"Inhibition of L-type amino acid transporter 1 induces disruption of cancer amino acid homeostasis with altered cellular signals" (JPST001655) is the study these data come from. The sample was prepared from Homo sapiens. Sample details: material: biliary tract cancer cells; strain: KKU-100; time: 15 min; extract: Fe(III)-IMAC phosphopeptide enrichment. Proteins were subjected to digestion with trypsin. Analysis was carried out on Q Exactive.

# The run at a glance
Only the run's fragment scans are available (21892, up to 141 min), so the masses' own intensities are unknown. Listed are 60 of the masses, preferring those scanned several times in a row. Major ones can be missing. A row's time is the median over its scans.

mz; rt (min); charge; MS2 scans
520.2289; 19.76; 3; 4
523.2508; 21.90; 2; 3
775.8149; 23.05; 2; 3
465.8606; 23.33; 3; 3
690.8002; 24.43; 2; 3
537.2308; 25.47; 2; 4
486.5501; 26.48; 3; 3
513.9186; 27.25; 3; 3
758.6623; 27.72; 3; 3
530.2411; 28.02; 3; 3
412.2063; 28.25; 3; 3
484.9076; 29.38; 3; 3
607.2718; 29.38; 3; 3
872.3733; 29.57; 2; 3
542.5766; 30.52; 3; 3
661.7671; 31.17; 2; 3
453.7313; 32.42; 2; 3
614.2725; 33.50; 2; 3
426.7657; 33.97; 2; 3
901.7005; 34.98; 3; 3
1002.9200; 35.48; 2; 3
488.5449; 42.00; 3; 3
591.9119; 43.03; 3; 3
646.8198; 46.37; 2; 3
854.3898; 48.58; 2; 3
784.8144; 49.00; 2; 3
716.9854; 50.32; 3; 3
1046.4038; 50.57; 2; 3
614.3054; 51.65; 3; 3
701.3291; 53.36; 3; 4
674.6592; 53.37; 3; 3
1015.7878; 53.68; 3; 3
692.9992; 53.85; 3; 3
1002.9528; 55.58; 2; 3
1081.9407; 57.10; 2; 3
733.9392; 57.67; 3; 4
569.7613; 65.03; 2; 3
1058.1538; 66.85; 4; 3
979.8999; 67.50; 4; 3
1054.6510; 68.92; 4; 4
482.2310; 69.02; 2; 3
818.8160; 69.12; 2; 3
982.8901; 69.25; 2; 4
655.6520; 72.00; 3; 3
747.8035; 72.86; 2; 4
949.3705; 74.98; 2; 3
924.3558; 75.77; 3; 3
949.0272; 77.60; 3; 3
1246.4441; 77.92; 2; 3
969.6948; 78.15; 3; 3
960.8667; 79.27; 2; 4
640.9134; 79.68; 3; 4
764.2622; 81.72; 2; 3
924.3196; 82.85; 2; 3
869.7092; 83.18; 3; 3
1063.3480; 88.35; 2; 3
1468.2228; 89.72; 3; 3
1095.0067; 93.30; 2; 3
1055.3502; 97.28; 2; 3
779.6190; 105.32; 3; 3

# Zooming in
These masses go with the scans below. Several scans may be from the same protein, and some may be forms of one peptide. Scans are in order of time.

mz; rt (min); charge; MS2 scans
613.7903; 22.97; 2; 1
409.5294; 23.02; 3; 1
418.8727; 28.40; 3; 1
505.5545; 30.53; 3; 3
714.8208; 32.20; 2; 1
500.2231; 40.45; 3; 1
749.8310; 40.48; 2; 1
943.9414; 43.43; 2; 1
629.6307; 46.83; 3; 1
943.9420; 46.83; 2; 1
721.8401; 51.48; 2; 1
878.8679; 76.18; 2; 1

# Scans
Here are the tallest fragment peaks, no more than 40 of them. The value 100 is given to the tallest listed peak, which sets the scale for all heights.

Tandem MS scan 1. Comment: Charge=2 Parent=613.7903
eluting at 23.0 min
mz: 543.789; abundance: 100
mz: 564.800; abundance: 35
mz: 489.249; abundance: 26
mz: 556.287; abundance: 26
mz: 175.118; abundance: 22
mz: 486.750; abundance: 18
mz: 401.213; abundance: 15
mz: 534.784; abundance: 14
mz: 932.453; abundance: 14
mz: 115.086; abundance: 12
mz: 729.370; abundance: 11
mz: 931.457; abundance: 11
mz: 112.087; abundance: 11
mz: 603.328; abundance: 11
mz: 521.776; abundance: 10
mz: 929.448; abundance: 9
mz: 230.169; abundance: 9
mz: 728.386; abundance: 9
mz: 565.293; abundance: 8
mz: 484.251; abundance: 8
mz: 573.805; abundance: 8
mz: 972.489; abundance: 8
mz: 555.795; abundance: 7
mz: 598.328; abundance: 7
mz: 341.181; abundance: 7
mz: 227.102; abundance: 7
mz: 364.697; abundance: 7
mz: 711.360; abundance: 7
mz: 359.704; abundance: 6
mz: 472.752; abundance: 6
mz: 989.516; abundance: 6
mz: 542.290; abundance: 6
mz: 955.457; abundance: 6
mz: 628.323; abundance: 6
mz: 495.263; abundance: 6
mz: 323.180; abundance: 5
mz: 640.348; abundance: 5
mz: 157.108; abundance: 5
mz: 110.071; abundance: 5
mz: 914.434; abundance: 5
Best match: [TMT6plex]-GSDRT[Phospho]PER - firm, 99%
Explained peaks: 112.087 imm. R-17; 157.108 y1-18; 175.118 y1; 230.169 intact tag; 323.180 b4^2; 364.697 b5-98^2; 401.213 y3; 484.251 y4-98; 489.249 b3; 564.800 precursor-98^2; 628.323 b4-17; 640.348 y5-98; 728.386 b5-98

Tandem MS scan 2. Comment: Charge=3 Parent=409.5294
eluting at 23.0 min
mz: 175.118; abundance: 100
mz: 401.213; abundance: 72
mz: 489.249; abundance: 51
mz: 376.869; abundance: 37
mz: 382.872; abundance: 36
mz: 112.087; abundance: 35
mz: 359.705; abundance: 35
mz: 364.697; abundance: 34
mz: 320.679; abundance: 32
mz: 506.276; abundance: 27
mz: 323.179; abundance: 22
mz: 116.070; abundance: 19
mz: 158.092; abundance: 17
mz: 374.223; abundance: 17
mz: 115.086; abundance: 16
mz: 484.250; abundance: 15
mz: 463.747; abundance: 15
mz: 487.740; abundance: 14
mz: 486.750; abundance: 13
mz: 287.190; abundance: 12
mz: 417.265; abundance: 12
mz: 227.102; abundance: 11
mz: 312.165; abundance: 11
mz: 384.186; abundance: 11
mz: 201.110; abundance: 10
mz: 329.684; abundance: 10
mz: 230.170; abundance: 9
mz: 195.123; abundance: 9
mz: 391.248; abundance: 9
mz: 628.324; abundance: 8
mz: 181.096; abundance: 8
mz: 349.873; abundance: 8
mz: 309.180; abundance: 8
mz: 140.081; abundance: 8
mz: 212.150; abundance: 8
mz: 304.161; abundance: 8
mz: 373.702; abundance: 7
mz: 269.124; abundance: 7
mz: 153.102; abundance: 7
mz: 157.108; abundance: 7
The same neutral mass as scan 1, in a different charge state and at about the same time. Shared peaks include scan 1's b3, b4^2, y1 and y3.
Best match: [TMT6plex]-GSDRT[Phospho]PER - firm, 99%
Explained peaks: 112.087 imm. R-17; 157.108 y1-18; 158.092 y1-17; 175.118 y1; 201.110 y3^2; 227.102 internal PE; 230.170 intact tag; 287.190 b1; 304.161 y2; 320.679 y5-98^2; 323.179 b4^2; 364.697 b5-98^2; 374.223 b2; 376.869 precursor-98^3; 384.186 y3-17; 401.213 y3; 484.250 y4-98; 489.249 b3; 628.324 b4-17

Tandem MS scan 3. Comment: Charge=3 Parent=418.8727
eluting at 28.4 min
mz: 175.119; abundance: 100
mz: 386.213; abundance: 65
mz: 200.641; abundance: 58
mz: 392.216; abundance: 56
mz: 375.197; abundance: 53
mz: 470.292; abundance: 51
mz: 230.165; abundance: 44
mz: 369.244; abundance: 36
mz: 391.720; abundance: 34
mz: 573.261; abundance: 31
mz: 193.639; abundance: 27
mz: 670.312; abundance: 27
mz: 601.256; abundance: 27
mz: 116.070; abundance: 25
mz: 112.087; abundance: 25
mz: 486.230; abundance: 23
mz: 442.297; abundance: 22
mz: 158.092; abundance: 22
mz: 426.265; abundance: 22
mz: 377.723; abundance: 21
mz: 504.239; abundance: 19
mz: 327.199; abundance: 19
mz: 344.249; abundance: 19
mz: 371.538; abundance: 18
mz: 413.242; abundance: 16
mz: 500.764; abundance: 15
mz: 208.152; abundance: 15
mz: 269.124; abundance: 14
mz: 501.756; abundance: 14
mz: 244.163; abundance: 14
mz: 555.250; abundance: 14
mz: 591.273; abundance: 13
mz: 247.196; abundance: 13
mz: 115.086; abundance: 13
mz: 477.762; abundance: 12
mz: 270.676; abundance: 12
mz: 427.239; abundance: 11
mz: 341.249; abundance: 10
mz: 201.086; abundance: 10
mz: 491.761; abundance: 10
Best match: [TMT6plex]-RTPS[Phospho]EAER - firm, 98%
Explained peaks: 112.087 imm. R-17; 158.092 y1-17; 175.119 y1; 193.639 b1^2; 201.086 internal EA; 244.163 b2^2; 327.199 b4-98^2; 375.197 y3; 386.213 precursor-98^3; 391.720 b5-98^2; 427.239 b6-98^2; 470.292 b2-17; 486.230 y4-18; 491.761 b7-98^2; 504.239 y4; 573.261 y5-98; 670.312 y6-98

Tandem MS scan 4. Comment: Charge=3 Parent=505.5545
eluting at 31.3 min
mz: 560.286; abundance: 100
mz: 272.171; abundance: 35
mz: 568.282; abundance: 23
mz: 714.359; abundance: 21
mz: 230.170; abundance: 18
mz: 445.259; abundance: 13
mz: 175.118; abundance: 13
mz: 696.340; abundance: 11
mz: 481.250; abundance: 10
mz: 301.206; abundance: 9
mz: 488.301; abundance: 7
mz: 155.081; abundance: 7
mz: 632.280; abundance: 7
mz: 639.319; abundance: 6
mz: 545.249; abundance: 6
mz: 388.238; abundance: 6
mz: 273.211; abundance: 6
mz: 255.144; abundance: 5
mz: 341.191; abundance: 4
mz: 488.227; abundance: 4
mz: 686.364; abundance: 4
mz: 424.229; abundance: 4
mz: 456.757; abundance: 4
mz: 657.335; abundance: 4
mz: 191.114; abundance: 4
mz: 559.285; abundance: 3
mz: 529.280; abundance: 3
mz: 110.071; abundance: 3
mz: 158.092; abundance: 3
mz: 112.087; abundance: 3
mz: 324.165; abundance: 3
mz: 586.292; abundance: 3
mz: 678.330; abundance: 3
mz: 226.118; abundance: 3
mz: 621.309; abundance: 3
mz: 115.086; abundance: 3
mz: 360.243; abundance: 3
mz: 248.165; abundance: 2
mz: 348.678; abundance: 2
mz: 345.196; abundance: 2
Best match: [TMT6plex]-ASGDPGASGM[Oxidation]S[Phospho]PR - firm, 99%
Explained peaks: 112.087 imm. R-17; 155.081 internal PG; 158.092 y1-17; 175.118 y1; 226.118 internal PGA; 230.170 intact tag; 255.144 y2-17; 272.171 y2; 273.211 a1; 301.206 b1; 341.191 y3-98; 360.243 a2; 388.238 b2; 445.259 b3; 488.227 y4-98; 545.249 y5-98; 560.286 b4; 632.280 y6-98; 657.335 b5; 686.364 a6; 714.359 b6

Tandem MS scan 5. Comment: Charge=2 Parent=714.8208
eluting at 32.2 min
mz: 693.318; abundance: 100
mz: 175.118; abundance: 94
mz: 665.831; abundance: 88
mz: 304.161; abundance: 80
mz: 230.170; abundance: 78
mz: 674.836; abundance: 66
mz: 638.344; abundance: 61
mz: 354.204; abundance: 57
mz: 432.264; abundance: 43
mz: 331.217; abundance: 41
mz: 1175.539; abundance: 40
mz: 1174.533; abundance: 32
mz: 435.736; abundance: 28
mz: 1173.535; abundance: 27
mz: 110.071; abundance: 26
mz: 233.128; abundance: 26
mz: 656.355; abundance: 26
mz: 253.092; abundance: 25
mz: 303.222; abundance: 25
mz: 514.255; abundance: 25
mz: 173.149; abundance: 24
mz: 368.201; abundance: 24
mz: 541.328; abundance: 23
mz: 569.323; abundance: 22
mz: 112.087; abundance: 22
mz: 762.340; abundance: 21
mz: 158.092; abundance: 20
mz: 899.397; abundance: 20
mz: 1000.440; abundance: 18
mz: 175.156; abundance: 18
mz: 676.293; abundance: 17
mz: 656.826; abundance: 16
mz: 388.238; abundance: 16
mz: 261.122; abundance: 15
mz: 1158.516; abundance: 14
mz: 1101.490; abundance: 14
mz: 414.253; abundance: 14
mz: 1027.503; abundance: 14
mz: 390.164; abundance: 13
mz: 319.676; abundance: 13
Best match: [TMT6plex]-TTHS[Phospho]PYEER - firm, 99%
Explained peaks: 110.071 imm. H; 112.087 imm. R-17; 158.092 y1-17; 175.118 y1; 230.170 intact tag; 233.128 internal PY-28; 261.122 internal PY; 303.222 a1; 304.161 y2; 319.676 b4-98^2; 331.217 b1; 368.201 b5-98^2; 390.164 internal PYE; 414.253 b2-18; 432.264 b2; 514.255 b7-98^2; 541.328 a3; 569.323 b3; 638.344 b4-98; 665.831 precursor-98^2; 676.293 y5-17; 693.318 y5; 762.340 y6-98; 899.397 y7-98; 1000.440 y8-98; 1027.503 b7-98

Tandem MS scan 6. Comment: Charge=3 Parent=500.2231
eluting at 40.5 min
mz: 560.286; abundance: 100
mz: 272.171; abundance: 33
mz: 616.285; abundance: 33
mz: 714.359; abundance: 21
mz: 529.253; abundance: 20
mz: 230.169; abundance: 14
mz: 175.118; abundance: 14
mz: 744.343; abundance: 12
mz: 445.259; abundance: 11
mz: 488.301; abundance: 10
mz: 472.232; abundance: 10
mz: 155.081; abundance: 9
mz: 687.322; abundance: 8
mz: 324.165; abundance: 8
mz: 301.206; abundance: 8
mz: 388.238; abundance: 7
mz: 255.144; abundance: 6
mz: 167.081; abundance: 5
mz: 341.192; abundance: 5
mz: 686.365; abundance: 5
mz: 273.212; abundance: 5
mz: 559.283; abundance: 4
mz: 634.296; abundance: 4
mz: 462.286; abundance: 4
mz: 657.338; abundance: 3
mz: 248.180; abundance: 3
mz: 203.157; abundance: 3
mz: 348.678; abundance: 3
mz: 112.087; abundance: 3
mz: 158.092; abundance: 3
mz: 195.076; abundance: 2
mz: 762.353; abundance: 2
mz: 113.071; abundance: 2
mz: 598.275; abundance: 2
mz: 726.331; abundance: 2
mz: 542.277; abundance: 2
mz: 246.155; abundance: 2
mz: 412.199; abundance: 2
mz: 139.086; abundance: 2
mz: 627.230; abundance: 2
Compared with scan 4, this peptide measures about 15.99 Da lighter. Shared peaks include that scan's b1, b2, b3, b4, b5, b6, y1 and y2.
Best match: [TMT6plex]-ASGDPGASGMS[Phospho]PR - firm, 99%
Explained peaks: 112.087 imm. R-17; 155.081 internal PG; 158.092 y1-17; 175.118 y1; 230.169 intact tag; 255.144 y2-17; 272.171 y2; 273.212 a1; 301.206 b1; 341.192 y3-98; 388.238 b2; 445.259 b3; 472.232 y4-98; 529.253 y5-98; 542.277 b4-18; 560.286 b4; 616.285 y6-98; 627.230 y5; 657.338 b5; 686.365 a6; 687.322 y7-98; 714.359 b6; 744.343 y8-98

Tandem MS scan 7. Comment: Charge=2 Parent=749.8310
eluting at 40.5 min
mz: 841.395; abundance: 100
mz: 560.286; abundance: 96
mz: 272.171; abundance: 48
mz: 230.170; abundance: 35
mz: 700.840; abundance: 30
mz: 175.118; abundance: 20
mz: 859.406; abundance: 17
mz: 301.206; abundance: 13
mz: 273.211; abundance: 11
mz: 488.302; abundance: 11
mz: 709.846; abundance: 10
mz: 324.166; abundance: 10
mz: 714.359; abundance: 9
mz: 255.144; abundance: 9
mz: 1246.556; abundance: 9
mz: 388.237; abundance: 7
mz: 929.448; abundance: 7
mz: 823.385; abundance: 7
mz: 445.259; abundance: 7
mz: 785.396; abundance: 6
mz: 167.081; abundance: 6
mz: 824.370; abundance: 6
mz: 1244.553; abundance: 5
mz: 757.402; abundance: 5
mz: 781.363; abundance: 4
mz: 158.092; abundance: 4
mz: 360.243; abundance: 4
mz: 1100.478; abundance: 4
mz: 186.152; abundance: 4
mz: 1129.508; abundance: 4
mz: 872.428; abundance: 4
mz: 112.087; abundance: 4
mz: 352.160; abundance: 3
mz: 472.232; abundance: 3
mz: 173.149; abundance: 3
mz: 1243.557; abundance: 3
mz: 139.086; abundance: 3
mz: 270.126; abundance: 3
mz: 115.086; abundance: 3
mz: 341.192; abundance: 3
Same neutral mass as scan 6, in a different charge state and at about the same time. Shared peaks include scan 6's b1, b2, b3, b4, b6, y1 and y2.
Best match: [TMT6plex]-ASGDPGASGMS[Phospho]PR - firm, 99%
Explained peaks: 112.087 imm. R-17; 158.092 y1-17; 175.118 y1; 230.170 intact tag; 255.144 y2-17; 272.171 y2; 273.211 a1; 301.206 b1; 341.192 y3-98; 360.243 a2; 388.237 b2; 445.259 b3; 472.232 y4-98; 560.286 b4; 700.840 precursor-98^2; 714.359 b6; 757.402 a7; 785.396 b7; 841.395 y9-98; 872.428 b8; 929.448 b9; 1100.478 y12-98; 1129.508 b11-98

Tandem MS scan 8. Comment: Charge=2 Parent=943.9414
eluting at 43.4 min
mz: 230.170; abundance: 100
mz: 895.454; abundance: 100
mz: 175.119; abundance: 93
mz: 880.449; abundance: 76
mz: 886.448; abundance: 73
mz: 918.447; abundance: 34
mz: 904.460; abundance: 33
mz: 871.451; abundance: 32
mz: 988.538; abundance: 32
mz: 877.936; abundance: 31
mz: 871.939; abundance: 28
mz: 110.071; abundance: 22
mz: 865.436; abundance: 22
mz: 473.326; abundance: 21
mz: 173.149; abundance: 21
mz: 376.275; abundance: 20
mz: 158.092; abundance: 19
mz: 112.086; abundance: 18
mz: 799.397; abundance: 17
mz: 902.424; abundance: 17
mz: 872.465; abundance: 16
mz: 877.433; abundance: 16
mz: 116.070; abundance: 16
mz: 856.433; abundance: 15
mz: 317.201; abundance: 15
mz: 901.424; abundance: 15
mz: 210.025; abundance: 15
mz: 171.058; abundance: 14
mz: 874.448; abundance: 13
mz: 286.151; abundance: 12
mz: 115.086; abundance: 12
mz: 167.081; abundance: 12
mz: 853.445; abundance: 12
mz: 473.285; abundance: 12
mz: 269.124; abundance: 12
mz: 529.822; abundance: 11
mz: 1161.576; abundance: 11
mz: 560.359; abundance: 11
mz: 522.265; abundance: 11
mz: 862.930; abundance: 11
Best match: [TMT6plex]-SSGGREDLESS[Phospho]GLQR - tentative, 55%; alternatively [TMT6plex]-SSGGREDLES[Phospho]SGLQR - speculative, 35%
Explained peaks, assuming the first: 112.086 imm. R-17; 158.092 y1-17; 175.119 y1; 230.170 intact tag; 286.151 y2-17; 317.201 b1; 473.285 y4; 871.451 y8-98; 901.424 b7-17; 902.424 b7-17 iso1; 918.447 b7

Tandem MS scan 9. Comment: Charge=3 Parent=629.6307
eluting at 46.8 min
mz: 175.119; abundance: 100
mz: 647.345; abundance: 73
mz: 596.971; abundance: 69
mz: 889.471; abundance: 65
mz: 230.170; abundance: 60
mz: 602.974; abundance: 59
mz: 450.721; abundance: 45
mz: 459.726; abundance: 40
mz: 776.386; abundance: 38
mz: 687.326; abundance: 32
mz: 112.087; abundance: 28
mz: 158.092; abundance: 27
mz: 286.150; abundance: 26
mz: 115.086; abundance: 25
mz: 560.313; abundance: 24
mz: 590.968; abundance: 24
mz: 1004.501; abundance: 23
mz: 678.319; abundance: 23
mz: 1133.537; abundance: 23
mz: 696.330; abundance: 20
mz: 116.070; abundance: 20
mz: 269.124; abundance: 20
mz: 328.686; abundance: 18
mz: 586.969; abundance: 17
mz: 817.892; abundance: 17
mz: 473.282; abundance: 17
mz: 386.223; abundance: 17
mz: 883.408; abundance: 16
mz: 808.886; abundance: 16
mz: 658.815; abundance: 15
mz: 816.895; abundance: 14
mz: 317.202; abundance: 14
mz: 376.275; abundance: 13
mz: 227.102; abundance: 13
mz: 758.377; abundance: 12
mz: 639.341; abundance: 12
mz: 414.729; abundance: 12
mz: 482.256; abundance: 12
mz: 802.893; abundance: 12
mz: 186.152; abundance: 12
Best match: [TMT6plex]-SS[Phospho]GGREDLESSGLQR - good, 85%; alternatively [TMT6plex]-S[Phospho]SGGREDLESSGLQR - speculative, 15%
Explained peaks, assuming the first: 112.087 imm. R-17; 158.092 y1-17; 175.119 y1; 230.170 intact tag; 286.150 y2-17; 317.202 b1; 328.686 b5-98^2; 386.223 b2-98; 450.721 b7-98^2; 473.282 y4; 560.313 y5; 596.971 precursor-98^3; 647.345 y6; 658.815 b11-98^2; 687.326 b12-98^2; 758.377 y7-18; 776.386 y7; 889.471 y8; 1004.501 y9; 1133.537 y10

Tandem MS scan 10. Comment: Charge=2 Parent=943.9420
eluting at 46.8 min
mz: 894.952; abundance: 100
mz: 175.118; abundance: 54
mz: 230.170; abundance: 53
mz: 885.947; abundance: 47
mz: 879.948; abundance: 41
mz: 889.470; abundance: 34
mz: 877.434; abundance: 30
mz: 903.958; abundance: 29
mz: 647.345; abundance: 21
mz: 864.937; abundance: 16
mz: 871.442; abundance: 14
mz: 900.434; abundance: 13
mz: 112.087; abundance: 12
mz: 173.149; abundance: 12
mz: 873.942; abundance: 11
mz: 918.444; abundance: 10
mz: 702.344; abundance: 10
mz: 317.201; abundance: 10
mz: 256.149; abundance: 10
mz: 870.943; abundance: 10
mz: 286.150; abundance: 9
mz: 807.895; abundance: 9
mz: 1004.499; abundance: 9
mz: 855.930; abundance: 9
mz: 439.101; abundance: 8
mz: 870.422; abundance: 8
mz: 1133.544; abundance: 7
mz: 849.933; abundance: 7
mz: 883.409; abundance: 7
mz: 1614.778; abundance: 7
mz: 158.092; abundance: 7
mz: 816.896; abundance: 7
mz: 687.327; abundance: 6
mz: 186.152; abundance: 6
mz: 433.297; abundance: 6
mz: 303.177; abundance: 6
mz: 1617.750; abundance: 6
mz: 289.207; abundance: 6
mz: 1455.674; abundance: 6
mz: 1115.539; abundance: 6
The same neutral mass as scan 9, in a different charge state and at about the same time. Shared peaks include scan 9's b1, y1, y6, y8, y9 and y10.
Best match: [TMT6plex]-SS[Phospho]GGREDLESSGLQR - good, 95%
Explained peaks: 112.087 imm. R-17; 158.092 y1-17; 175.118 y1; 230.170 intact tag; 286.150 y2-17; 289.207 a1; 303.177 y2; 317.201 b1; 647.345 y6; 687.327 b12-98^2; 702.344 y13^2; 807.895 b14-98^2; 889.470 y8; 894.952 precursor-98^2; 900.434 b7-98; 1004.499 y9; 1115.539 y10-18; 1133.544 y10; 1614.778 b14-98

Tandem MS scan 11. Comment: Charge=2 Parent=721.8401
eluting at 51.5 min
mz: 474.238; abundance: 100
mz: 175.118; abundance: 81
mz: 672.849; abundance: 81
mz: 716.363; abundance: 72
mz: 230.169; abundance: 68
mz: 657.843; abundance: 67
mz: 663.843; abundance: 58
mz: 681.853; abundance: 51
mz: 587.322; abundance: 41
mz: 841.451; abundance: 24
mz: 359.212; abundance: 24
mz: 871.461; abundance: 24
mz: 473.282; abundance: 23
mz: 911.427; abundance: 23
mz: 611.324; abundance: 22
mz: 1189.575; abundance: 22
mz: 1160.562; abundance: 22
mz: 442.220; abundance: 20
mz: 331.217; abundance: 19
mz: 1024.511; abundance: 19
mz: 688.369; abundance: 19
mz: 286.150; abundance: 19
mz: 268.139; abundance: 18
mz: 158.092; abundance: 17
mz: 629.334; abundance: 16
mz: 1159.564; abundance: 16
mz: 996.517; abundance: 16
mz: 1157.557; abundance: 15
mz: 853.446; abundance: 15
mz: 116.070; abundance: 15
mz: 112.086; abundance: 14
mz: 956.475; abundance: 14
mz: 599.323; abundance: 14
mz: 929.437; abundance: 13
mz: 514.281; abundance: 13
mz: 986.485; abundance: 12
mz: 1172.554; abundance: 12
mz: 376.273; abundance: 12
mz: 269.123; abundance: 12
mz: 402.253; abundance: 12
Best match: [TMT6plex]-EDLESS[Phospho]GLQR - good, 85%; alternatively [TMT6plex]-EDLES[Phospho]SGLQR - speculative, 15%
Explained peaks, assuming the first: 112.086 imm. R-17; 158.092 y1-17; 175.118 y1; 230.169 intact tag; 286.150 y2-17; 331.217 a1; 359.212 b1; 473.282 y4; 474.238 b2; 587.322 b3; 629.334 y6-98; 672.849 precursor-98^2; 688.369 a4; 716.363 b4; 871.461 y8-98; 929.437 b7-98; 986.485 y9-98

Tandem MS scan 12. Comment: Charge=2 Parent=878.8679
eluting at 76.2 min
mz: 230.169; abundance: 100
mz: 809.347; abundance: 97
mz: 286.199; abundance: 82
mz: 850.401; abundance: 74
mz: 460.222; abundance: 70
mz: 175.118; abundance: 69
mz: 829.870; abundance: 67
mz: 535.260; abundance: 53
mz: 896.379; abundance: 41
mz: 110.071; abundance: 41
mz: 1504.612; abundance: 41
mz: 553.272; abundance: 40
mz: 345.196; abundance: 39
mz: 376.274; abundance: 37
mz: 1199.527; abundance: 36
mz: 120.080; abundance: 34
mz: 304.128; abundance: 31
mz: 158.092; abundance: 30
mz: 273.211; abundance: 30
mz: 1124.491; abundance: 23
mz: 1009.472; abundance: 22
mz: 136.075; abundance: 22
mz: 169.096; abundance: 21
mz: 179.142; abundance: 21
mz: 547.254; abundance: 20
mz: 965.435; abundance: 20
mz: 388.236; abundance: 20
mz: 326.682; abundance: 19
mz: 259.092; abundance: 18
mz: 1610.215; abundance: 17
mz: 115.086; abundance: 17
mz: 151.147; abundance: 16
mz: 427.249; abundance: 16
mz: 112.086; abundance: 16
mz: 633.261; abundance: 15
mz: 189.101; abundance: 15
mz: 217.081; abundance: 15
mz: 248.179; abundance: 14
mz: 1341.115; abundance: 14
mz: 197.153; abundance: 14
Best match: [TMT6plex]-DDSFDSLDSFGS[Phospho]R - fair, 75%; alternatively [TMT6plex]-DDSFDSLDS[Phospho]FGSR - speculative, 25%
Explained peaks, assuming the first: 112.086 imm. R-17; 120.080 imm. F; 158.092 y1-17; 175.118 y1; 230.169 intact tag; 345.196 b1; 460.222 b2; 535.260 y5-98; 547.254 b3; 809.347 b5; 829.870 precursor-98^2; 850.401 y8-98; 896.379 b6; 965.435 y9-98; 1009.472 b7; 1124.491 b8; 1199.527 y11-98

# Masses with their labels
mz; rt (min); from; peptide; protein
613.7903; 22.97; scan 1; [TMT6plex]-GSDRT[Phospho]PER; RBM15B
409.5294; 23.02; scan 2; [TMT6plex]-GSDRT[Phospho]PER; RBM15B
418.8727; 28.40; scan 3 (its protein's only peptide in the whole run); [TMT6plex]-RTPS[Phospho]EAER; NUMBL (rests on one peptide)
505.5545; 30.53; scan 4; [TMT6plex]-ASGDPGASGM[Oxidation]S[Phospho]PR; RBM15B
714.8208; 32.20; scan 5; [TMT6plex]-TTHS[Phospho]PYEER; RBM15B
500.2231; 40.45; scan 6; [TMT6plex]-ASGDPGASGMS[Phospho]PR; RBM15B
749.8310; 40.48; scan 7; [TMT6plex]-ASGDPGASGMS[Phospho]PR; RBM15B
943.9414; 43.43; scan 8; [TMT6plex]-SSGGREDLESS[Phospho]GLQR (site uncertain); JPT1
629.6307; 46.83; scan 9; [TMT6plex]-SS[Phospho]GGREDLESSGLQR (site uncertain); JPT1
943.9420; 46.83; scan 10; [TMT6plex]-SS[Phospho]GGREDLESSGLQR; JPT1
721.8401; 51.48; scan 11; [TMT6plex]-EDLESS[Phospho]GLQR (site uncertain); JPT1
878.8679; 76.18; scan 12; [TMT6plex]-DDSFDSLDSFGS[Phospho]R (site uncertain); LIMCH1

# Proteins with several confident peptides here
- Scans 1, 2, 4, 5, 6 and 7: 3 peptides of Putative RNA-binding protein 15B (RBM15B, Q8NDT2). These scans cover residues 99-111, 606-614 and 627-634 of its 890 residues.
- Scans 8, 9, 10 and 11: 2 peptides of Jupiter microtubule associated homolog 1 (JPT1, Q9UK76). These scans cover residues 70-84 of its 154 residues.